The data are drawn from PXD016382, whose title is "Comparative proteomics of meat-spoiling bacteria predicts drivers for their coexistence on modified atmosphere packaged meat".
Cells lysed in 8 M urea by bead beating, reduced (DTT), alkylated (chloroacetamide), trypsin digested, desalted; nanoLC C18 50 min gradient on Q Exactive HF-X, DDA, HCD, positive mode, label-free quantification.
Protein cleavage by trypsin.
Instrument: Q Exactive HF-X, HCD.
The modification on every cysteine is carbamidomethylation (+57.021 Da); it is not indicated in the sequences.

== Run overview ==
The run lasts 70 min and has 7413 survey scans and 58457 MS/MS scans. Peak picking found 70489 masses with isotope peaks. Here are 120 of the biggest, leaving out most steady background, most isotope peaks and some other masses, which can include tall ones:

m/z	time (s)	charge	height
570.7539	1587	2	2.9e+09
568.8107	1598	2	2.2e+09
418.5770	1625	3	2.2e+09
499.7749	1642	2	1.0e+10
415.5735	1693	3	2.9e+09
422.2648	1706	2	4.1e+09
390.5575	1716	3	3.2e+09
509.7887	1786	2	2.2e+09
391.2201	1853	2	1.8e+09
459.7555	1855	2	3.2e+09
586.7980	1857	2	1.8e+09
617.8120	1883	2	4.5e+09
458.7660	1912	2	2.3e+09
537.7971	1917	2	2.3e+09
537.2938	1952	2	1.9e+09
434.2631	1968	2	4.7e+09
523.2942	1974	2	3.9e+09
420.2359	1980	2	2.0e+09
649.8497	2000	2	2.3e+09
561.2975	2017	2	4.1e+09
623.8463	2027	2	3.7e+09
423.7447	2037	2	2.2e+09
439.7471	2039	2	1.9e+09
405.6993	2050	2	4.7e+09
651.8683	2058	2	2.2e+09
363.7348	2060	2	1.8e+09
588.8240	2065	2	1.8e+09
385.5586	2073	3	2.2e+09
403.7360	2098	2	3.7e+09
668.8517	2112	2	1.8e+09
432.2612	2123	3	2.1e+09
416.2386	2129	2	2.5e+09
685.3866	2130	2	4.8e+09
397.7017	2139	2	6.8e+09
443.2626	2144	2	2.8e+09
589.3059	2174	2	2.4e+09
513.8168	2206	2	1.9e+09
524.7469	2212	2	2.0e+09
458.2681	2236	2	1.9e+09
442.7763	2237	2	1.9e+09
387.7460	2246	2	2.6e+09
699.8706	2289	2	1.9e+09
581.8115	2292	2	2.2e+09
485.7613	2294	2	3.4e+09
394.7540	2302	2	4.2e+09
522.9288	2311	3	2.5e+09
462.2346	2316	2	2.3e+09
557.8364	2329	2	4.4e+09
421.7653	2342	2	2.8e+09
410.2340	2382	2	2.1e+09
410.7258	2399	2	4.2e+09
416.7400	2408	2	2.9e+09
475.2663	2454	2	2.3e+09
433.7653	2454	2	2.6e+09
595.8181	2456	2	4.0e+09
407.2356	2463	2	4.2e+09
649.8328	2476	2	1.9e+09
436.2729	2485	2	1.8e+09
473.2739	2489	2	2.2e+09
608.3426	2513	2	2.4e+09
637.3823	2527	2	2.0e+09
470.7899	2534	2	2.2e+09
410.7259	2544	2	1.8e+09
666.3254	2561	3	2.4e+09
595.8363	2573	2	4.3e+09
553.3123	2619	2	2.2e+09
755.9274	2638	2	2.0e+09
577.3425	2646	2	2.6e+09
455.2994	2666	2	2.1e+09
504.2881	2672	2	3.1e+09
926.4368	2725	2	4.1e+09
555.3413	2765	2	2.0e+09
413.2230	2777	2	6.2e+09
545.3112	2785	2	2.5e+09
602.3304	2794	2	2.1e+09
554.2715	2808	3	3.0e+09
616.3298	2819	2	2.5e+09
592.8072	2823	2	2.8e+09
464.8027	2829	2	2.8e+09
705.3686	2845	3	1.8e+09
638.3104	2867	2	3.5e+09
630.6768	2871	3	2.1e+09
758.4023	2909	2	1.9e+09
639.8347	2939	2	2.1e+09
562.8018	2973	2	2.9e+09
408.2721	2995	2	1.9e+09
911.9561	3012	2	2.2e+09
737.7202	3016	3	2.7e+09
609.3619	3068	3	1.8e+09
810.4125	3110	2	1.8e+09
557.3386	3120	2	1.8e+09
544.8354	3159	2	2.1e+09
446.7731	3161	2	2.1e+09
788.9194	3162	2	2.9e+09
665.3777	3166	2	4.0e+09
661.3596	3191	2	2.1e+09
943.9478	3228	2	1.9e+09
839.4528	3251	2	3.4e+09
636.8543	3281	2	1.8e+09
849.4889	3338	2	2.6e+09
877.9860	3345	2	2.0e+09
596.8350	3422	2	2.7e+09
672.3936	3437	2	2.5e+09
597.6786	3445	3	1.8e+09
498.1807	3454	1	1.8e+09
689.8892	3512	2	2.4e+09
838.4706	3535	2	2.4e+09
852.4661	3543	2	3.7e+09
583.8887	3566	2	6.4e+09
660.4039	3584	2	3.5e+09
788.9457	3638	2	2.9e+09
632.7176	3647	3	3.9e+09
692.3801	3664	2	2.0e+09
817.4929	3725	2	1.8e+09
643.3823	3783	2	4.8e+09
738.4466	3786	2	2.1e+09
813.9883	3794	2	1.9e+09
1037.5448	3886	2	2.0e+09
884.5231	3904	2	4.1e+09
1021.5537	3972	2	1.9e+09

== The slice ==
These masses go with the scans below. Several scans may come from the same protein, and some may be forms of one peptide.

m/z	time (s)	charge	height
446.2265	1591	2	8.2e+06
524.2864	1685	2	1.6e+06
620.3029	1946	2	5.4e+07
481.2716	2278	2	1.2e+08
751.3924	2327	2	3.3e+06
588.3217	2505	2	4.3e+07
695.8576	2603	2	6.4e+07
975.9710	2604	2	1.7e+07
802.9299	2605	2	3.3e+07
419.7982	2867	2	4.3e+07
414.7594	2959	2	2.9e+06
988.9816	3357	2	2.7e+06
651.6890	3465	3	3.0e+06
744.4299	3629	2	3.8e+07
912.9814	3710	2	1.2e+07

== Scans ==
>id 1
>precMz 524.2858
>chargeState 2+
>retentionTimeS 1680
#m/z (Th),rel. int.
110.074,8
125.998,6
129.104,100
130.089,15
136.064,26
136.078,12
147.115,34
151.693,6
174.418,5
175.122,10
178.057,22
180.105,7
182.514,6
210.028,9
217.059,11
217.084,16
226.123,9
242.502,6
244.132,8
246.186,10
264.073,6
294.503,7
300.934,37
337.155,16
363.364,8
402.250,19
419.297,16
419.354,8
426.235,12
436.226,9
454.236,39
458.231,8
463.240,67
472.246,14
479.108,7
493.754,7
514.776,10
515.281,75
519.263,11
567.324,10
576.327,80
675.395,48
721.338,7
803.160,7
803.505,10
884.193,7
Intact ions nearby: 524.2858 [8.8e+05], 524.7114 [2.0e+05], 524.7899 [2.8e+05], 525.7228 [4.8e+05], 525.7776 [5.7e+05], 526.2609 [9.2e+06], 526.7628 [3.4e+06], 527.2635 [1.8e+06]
Best hit: EDKVIGCVK (99%)
Assignments:
ion	m/z
y1	147.115
y2	246.186
y4	463.240
y5	576.327
y6	675.395
y7++	402.250
b4	472.246
y1-H2O	129.104
y1-NH3	130.089
b4-H2O	454.236
b5-H2O	567.324
a2	217.084
precursor-H2O++	515.281
DK internal	244.132

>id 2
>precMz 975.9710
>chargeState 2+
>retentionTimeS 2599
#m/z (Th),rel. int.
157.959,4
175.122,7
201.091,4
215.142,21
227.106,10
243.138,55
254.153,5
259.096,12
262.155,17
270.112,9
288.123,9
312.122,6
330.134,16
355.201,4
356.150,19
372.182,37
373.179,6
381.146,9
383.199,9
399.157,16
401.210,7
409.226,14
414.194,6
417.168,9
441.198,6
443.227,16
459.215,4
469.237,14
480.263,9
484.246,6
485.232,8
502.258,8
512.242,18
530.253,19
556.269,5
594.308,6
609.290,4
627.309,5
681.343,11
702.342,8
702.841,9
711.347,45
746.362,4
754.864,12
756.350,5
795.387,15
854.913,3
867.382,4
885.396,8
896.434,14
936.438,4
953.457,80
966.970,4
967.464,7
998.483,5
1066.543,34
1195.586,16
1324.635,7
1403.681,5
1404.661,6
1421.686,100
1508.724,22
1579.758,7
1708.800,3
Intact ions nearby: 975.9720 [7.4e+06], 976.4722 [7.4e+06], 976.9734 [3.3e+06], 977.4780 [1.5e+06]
Best hit: IEEASPEELGTNSNAFSR (99%)
Assignments:
ion	m/z
y1	175.122
y2	262.155
y3	409.226
y4	480.263
y5	594.308
y6	681.343
y7	795.387
y8	896.434
y9	953.457
y10	1066.543
y11	1195.586
y12	1324.635
y13	1421.686
y13++	711.347
y14	1508.724
y14++	754.864
y15	1579.758
y16	1708.800
y16++	854.913
b2	243.138
b3	372.182
b5	530.253
b6	627.309
b7	756.350
b8	885.396
b9	998.483
y9-NH3	936.438
y13-H2O	1403.681
y13-NH3	1404.661
y13-H2O++	702.342
b5-H2O	512.242
b8-H2O	867.382
a2	215.142
a5	502.258
precursor-H2O++	966.970
precursor-NH3++	967.464
EA internal	201.091
PE internal	227.106
EE internal	259.096
EAS-H2O internal	270.112
EAS internal	288.123
EEA-H2O internal	312.122
EEA internal	330.134
PEE internal	356.150
ELGT internal	401.210
EEAS internal	417.168
PEEL internal	469.237
y13-H2O++ isotope	702.841

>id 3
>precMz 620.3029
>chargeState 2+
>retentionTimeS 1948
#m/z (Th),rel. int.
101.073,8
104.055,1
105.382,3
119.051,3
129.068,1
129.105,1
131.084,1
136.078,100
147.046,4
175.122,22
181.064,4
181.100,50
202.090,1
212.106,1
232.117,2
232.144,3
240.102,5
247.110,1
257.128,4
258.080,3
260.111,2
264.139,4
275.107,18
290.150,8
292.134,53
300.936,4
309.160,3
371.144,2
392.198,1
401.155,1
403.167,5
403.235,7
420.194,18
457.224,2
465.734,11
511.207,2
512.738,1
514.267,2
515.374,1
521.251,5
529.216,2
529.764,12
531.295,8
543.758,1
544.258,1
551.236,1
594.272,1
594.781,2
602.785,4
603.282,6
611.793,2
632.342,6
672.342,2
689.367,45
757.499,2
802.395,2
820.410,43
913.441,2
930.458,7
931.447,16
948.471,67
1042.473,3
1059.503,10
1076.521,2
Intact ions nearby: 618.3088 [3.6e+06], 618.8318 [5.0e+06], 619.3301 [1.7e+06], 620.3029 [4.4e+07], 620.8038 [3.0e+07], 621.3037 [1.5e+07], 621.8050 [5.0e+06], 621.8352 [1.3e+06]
Best hit: YQQMGTQIDR (99%)
Assignments:
ion	m/z
y1	175.122
y2	290.150
y3	403.235
y4	531.295
y5	632.342
y6	689.367
y7	820.410
y8	948.471
b2	292.134
b3	420.194
b4	551.236
y4-NH3	514.267
y6-NH3	672.342
y7-H2O	802.395
y8-H2O	930.458
y8-NH3	931.447
y8-H2O++	465.734
y9-NH3	1059.503
y9-H2O++	529.764
b2-NH3	275.107
b3-NH3	403.167
a2	264.139
a3	392.198
precursor-NH3++	611.793
QM-CO internal	232.117
QQ internal	257.128
QM internal	260.111
imm Q	101.073
imm M	104.055
imm Y	136.078

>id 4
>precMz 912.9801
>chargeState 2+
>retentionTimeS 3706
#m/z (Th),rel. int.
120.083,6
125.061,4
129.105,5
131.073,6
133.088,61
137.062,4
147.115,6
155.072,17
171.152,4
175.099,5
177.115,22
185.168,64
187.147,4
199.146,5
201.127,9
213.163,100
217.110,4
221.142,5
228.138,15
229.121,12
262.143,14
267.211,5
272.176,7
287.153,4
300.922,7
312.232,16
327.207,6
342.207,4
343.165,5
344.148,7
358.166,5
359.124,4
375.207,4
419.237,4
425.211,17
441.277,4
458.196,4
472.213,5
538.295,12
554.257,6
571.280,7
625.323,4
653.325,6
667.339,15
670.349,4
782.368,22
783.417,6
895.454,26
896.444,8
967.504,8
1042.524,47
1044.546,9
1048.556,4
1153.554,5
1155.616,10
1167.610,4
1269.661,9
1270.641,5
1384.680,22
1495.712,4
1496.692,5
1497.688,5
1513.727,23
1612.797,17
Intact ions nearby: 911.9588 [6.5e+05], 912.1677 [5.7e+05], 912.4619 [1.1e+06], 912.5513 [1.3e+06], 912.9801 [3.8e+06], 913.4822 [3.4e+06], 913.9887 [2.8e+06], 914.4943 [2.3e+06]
Best hit: VLVEDNLFLDELYDK (99%)
Assignments:
ion	m/z
y1	147.115
y2	262.143
y3	425.211
y4	538.295
y5	667.339
y6	782.368
y7	895.454
y8	1042.524
y9	1155.616
y10	1269.661
y11	1384.680
y12	1513.727
y13	1612.797
b2	213.163
b3	312.232
b4	441.277
b6	670.349
y1-H2O	129.105
y12-H2O	1495.712
y12-NH3	1496.692
b6-NH3	653.325
b11-NH3	1270.641
a2	185.168
VE-CO internal	201.127
NL internal	228.138
VE internal	229.121
LVE internal	342.207
DNL internal	343.165
VED internal	344.148
LDE internal	358.166
EDN internal	359.124
NLF internal	375.207
VEDN internal	458.196
EDNL internal	472.213
imm F	120.083
y12-NH3 isotope	1497.688

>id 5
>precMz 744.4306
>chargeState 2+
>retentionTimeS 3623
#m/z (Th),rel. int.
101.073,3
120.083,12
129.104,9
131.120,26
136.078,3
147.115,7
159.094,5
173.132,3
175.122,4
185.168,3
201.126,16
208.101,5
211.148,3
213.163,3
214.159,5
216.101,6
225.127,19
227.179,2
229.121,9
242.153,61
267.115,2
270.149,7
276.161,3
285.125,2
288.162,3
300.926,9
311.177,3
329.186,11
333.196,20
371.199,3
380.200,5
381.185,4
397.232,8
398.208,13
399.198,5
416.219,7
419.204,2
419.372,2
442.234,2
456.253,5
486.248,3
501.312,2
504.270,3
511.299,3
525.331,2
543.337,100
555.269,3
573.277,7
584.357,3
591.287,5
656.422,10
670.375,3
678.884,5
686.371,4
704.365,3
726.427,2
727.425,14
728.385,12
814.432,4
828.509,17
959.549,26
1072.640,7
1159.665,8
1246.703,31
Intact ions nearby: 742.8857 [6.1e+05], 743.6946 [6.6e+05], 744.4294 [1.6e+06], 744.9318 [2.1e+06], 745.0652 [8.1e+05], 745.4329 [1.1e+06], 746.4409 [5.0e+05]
Best hit: IQSSIMTAIPLWK (99%)
Assignments:
ion	m/z
y1	147.115
y2	333.196
y4	543.337
y5	656.422
y7	828.509
y8	959.549
y9	1072.640
y10	1159.665
y11	1246.703
b2	242.153
b3	329.186
b4	416.219
y1-H2O	129.104
y12-H2O++	678.884
b2-NH3	225.127
b3-H2O	311.177
b4-H2O	398.208
b5-H2O	511.299
a2	214.159
SI-CO internal	173.132
SI internal	201.126
IP internal	211.148
QS internal	216.101
SSI-H2O internal	270.149
SSI internal	288.162
PLW internal	397.232
SSIM internal	419.204
imm Q	101.073
imm W	159.094

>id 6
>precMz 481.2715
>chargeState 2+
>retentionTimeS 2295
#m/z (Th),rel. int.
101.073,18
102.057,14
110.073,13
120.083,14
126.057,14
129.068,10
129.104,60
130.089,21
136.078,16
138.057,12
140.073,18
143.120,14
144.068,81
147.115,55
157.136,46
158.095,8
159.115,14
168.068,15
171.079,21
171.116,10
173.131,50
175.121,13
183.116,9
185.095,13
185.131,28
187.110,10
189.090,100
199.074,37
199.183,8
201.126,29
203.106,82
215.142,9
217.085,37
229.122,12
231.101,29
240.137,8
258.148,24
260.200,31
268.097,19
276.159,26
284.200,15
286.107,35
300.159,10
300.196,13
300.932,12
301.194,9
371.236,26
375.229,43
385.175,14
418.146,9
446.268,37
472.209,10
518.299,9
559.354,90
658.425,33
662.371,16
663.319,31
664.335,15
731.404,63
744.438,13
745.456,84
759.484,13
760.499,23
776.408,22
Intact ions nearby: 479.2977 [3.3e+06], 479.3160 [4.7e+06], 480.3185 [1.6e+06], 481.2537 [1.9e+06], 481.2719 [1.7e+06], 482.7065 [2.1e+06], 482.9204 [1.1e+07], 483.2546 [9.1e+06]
Best hit: DTSVLAVEK (99%)
Assignments:
ion	m/z
y1	147.115
y2	276.159
y3	375.229
y4	446.268
y5	559.354
y6	658.425
y7	745.456
b2	217.085
y1-H2O	129.104
y1-NH3	130.089
y2-H2O	258.148
b2-H2O	199.074
b3-H2O	286.107
b4-H2O	385.175
a2	189.090
VLA internal	284.200
AVE internal	300.159
SVL internal	300.196
SVLA internal	371.236
imm E	102.057

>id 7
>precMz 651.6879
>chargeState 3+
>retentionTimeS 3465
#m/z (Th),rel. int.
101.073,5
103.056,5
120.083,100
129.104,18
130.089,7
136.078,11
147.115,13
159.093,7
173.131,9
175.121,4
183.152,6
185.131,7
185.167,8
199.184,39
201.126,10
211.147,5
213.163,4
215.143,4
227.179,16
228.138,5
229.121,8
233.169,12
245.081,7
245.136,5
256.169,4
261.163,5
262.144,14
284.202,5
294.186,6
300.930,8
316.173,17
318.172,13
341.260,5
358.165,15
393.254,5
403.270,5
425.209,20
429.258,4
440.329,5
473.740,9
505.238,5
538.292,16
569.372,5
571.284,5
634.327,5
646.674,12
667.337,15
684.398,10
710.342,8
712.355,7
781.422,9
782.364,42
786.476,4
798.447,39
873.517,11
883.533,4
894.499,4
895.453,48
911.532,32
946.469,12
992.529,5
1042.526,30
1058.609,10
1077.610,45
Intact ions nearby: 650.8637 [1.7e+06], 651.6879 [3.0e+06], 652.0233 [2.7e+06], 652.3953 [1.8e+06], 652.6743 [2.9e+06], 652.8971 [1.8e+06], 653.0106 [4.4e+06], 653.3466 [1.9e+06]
Compared with scan 4, the neutral mass is about 128.10 Da heavier. The peaks in common include scan 4's y1, y2, y3, y4, y5, y6, y7 and y8. Moved by the same mass: scan 4's b2 to 341.260 (b3 here), b3 to 440.329 (b4 here), b4 to 569.372 (b5 here), b6 to 798.447 (b7 here).
Best hit: KVLVEDNLFLDELYDK (99%)
Assignments:
ion	m/z
y1	147.115
y2	262.144
y3	425.209
y4	538.292
y5	667.337
y6	782.364
y7	895.453
y8	1042.526
b3	341.260
b4	440.329
b5	569.372
b6	684.398
b7	798.447
b8	911.532
b9	1058.609
y1-H2O	129.104
y1-NH3	130.089
b2-NH3	211.147
b7-NH3	781.422
b8-NH3	894.499
a8	883.533
VL-CO internal	185.167
VE-CO internal	201.126
VL internal	213.163
NL internal	228.138
VE internal	229.121
LF-CO internal	233.169
ED internal	245.081
LF internal	261.163
LDE internal	358.165
FLDE internal	505.238
imm F	120.083
imm Y	136.078

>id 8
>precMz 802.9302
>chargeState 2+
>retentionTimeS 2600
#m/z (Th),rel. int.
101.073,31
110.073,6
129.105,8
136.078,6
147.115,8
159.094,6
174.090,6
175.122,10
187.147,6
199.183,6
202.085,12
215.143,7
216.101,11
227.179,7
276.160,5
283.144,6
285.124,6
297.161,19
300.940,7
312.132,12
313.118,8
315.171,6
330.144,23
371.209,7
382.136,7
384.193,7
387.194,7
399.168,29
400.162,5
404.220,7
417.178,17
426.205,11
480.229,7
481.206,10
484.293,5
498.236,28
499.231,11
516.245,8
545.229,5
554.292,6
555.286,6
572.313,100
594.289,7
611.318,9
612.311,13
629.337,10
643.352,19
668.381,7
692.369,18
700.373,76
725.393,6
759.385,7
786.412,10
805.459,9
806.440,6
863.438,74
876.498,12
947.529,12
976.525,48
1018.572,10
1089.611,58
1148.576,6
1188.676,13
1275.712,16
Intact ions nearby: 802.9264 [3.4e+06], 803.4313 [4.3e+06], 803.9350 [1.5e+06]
Best hit: NSQSVLLYGAPAQEK (99%)
Assignments:
ion	m/z
y1	147.115
y2	276.160
y3	404.220
y5	572.313
y6	643.352
y7	700.373
y8	863.438
y9	976.525
y10	1089.611
y11	1188.676
y12	1275.712
b2	202.085
b3	330.144
b4	417.178
b5	516.245
b6	629.337
y1-H2O	129.105
y3-NH3	387.194
y5-NH3	555.286
b3-H2O	312.132
b3-NH3	313.118
b4-H2O	399.168
b5-H2O	498.236
b6-H2O	611.318
b6-NH3	612.311
b7-NH3	725.393
a2	174.090
LL-CO internal	199.183
SQ internal	216.101
LL internal	227.179
PAQ internal	297.161
QSV internal	315.171
PAQE internal	426.205
imm Q	101.073
imm Y	136.078

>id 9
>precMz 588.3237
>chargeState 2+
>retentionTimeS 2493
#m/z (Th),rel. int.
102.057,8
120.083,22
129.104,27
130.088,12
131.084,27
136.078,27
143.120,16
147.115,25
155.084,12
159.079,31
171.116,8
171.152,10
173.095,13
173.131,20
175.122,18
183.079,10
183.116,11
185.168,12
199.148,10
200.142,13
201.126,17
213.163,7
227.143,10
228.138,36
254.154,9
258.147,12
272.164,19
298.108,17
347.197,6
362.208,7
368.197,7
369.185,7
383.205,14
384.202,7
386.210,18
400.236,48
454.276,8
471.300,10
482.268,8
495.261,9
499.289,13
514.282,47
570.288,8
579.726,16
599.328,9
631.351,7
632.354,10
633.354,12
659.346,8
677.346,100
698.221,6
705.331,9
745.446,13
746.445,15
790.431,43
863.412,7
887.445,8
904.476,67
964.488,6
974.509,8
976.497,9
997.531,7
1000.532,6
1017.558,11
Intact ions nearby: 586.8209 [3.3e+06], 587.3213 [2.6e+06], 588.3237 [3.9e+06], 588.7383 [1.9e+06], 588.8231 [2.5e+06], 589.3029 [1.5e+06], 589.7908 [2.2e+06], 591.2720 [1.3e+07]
Best hit: SALNLYNPQR (99%)
Assignments:
ion	m/z
y1	175.122
y3	400.236
y4	514.282
y5	677.346
y6	790.431
y7	904.476
y8	1017.558
b2	159.079
b3	272.164
b4	386.210
b5	499.289
y3-NH3	383.205
y7-NH3	887.445
y8-NH3	1000.532
b3-H2O	254.154
b4-H2O	368.197
b4-NH3	369.185
b5-NH3	482.268
a2	131.084
a5	471.300
LN-CO internal	200.142
LN internal	228.138
imm Y	136.078

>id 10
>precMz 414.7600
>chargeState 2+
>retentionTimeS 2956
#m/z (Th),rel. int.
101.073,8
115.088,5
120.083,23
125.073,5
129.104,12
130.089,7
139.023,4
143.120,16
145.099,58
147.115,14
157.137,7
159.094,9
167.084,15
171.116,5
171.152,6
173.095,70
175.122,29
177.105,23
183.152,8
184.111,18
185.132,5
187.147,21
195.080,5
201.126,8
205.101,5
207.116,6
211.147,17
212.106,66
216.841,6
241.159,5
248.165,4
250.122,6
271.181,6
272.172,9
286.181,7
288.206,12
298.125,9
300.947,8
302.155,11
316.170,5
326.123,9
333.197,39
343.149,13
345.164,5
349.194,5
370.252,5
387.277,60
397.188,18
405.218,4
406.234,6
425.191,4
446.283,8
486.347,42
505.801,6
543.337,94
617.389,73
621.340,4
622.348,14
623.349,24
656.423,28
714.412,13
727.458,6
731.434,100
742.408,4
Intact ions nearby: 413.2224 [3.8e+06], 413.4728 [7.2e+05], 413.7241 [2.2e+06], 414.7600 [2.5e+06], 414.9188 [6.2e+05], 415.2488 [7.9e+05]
Compared with scan 5, this peptide measures about 659.34 Da lighter. Recurring here: that scan's y1, y2, y4 and y5.
Best hit: TAIPLWK (99%)
Assignments:
ion	m/z
y1	147.115
y2	333.197
y3	446.283
y4	543.337
y4++	272.172
y5	656.423
y6	727.458
b2	173.095
b3	286.181
y1-H2O	129.104
y1-NH3	130.089
y2-NH3	316.170
a2	145.099
imm W	159.094

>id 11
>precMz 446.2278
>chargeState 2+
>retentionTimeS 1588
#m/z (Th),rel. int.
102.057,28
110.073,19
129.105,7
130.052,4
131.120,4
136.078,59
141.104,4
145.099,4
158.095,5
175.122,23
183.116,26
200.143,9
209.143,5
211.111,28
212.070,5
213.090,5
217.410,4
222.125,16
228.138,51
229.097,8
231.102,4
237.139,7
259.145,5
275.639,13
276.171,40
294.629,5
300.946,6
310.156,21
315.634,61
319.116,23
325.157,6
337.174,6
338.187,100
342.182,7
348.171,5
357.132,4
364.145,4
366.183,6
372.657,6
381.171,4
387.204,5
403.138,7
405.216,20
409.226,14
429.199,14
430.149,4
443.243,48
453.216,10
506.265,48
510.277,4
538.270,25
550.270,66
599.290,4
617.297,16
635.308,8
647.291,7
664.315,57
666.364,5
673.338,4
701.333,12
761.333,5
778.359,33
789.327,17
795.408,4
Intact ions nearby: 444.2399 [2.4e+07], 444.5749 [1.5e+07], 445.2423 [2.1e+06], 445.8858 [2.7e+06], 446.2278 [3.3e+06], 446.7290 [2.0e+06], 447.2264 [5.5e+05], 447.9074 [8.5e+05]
Best hit: LNNPDYR (99%)
Assignments:
ion	m/z
y1	175.122
y2	338.187
y3	453.216
y4	550.270
y4++	275.639
y5	664.315
y6	778.359
b2	228.138
b3	342.182
y1-NH3	158.095
y5-NH3	647.291
y6-NH3	761.333
y6-NH3++	381.171
b2-NH3	211.111
b3-NH3	325.157
a2	200.143
PD internal	213.090
NN internal	229.097
imm Y	136.078

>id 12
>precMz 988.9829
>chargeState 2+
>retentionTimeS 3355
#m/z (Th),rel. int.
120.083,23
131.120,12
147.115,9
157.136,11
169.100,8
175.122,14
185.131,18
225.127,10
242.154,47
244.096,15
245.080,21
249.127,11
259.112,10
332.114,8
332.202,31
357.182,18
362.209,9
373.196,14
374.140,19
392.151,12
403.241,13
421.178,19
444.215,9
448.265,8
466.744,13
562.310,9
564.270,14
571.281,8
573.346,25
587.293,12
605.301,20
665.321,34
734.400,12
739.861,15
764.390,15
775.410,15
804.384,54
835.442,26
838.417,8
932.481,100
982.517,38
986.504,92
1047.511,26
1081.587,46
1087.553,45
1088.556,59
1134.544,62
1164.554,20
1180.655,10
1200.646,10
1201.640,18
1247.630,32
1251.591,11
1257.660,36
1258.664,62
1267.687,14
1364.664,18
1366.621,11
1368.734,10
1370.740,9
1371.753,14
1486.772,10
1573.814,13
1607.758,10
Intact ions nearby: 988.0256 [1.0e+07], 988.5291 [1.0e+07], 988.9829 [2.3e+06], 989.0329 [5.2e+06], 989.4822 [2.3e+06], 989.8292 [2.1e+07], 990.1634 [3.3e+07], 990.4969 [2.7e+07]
Best hit: EFDESTSVVFTTANGMIK via the M+1 peak (99%)
Assignments:
ion	m/z
y1	147.115
y4	448.265
y5	562.310
y7	734.400
y8	835.442
y9	982.517
y10	1081.587
y11	1180.655
y12	1267.687
y13	1368.734
b3	392.151
b2-H2O	259.112
b3-H2O	374.140
a2	249.127
imm F	120.083

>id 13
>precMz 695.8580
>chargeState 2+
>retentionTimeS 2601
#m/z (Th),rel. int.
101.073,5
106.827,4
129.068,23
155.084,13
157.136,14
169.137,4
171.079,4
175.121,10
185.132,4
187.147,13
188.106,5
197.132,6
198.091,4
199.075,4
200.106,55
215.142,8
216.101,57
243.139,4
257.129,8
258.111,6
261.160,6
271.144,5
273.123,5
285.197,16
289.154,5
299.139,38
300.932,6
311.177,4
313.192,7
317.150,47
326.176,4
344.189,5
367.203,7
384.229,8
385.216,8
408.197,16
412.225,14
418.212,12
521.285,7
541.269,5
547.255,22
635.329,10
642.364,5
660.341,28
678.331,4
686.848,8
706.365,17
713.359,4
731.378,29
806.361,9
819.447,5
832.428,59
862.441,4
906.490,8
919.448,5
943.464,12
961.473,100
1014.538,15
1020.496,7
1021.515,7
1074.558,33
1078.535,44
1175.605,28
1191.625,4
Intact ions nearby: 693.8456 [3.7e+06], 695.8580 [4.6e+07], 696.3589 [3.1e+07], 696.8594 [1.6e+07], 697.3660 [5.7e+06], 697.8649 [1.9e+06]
Best hit: TNTIETAIENER (99%)
Assignments:
ion	m/z
y1	175.121
y3	418.212
y4	547.255
y5	660.341
y6	731.378
y7	832.428
y8	961.473
y9	1074.558
y10	1175.605
b2	216.101
b3	317.150
y8-H2O	943.464
b2-H2O	198.091
b2-NH3	199.075
b3-H2O	299.139
b4-H2O	412.225
b5-H2O	541.269
b7-H2O	713.359
a2	188.106
a3	289.154
precursor-H2O++	686.848
AI-CO internal	157.136
AI internal	185.132
TI-CO internal	187.147
TI-H2O internal	197.132
TI internal	215.142
IE internal	243.139
TIE-H2O internal	326.176
TIE internal	344.189
Likely also present: GAEITISAEGADEK (2+, m/z 695.85): b2 129.068, b3 258.111, y8 806.361, y9 919.448, y10 1020.496

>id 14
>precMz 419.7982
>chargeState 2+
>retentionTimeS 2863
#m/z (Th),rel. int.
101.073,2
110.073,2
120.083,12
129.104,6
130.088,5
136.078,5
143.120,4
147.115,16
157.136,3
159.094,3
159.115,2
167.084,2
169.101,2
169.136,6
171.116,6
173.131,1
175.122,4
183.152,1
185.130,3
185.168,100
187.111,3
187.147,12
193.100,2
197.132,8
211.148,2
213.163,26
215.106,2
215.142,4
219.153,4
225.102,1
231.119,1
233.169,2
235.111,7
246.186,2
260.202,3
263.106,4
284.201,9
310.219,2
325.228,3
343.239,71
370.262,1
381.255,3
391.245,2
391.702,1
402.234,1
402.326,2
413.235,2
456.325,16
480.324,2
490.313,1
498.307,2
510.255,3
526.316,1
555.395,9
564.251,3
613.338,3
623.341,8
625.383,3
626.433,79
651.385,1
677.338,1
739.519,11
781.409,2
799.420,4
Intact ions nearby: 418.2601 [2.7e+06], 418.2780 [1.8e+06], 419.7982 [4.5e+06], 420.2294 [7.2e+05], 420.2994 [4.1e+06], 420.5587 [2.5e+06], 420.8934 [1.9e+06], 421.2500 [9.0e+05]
Best hit: VIAVLPVK (99%)
Assignments:
ion	m/z
y1	147.115
y2	246.186
y3	343.239
y4	456.325
y5	555.395
y6	626.433
y7	739.519
y7++	370.262
b2	213.163
b3	284.201
y1-H2O	129.104
y1-NH3	130.088
y3-H2O	325.228
a2	185.168
AV-CO internal	143.120
IA-CO internal	157.136
PV-CO internal	169.136
AV internal	171.116
LP-CO internal	183.152
IA internal	185.130
PV internal	197.132
LP internal	211.148
VLP internal	310.219
AVLP internal	381.255

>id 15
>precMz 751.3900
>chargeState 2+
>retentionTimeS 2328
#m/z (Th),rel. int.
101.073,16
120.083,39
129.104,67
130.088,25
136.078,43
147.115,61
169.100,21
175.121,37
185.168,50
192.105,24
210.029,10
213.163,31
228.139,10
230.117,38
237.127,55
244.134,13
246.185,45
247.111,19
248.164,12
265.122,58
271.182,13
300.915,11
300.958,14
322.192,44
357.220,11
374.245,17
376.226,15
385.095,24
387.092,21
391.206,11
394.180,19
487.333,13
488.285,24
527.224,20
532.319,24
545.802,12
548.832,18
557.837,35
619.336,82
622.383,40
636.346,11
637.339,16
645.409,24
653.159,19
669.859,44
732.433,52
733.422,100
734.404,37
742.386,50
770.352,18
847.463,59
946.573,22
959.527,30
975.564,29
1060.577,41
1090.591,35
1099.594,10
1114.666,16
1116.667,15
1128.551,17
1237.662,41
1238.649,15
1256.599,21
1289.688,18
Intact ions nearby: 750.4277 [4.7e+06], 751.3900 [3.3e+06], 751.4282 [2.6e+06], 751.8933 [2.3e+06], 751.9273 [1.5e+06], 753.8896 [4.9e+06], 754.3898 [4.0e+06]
Best hit: YTFDKDSGTLQVK (99%)
Assignments:
ion	m/z
y1	147.115
y2	246.185
y3	374.245
y4	487.333
y6	645.409
y7	732.433
y8	847.463
y9	975.564
y9++	488.285
y10	1090.591
y10++	545.802
y11	1237.662
y11++	619.336
y12++	669.859
b2	265.122
b4	527.224
b6	770.352
b11	1256.599
y1-H2O	129.104
y1-NH3	130.088
y3-NH3	357.220
b2-H2O	247.111
b3-H2O	394.180
a2	237.127
precursor-H2O++	742.386
QV internal	228.139
DK internal	244.134
FDK internal	391.206
imm Q	101.073
imm F	120.083
imm Y	136.078

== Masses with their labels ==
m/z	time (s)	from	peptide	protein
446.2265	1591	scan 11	LNNPDYR	DUF1444 domain-containing protein (A0A1D2LFM5)
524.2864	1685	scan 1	EDKVIGCVK	parC
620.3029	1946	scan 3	YQQMGTQIDR	yaaN
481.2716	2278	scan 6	DTSVLAVEK	DUF1444 domain-containing protein (A0A1D2LFM5)
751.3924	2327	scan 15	YTFDKDSGTLQVK	DUF1444 domain-containing protein (A0A1D2LFM5)
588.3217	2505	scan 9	SALNLYNPQR	parC
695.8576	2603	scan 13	TNTIETAIENER	yaaN
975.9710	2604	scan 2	IEEASPEELGTNSNAFSR	yaaN
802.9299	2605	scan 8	NSQSVLLYGAPAQEK	yaaN
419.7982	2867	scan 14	VIAVLPVK	parC
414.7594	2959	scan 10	TAIPLWK	yaaN
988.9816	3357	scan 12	EFDESTSVVFTTANGMIK via the M+1 peak	parC
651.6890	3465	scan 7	KVLVEDNLFLDELYDK	yaaN
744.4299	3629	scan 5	IQSSIMTAIPLWK	yaaN
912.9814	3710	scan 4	VLVEDNLFLDELYDK	yaaN

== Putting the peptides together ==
- Scans 1, 9, 12 and 14: 4 peptides of DNA topoisomerase 4 subunit A (parC, A0A1D2L5Y2). These scans cover residues 593-618, 620-629 and 692-700 of its 809 residues.
- Scans 2, 3, 4, 5, 7, 8, 10 and 13: 8 peptides of Toxic anion resistance protein (yaaN, A0A1D2LUV1). These scans cover residues 69-83, 114-131, 147-156, 166-181, 272-284 and 323-334 of its 389 residues.
- Scans 6, 11 and 15: 3 peptides of DUF1444 domain-containing protein (CNY62_10180, A0A1D2LFM5). These scans cover residues 16-35 and 136-144 of its 266 residues.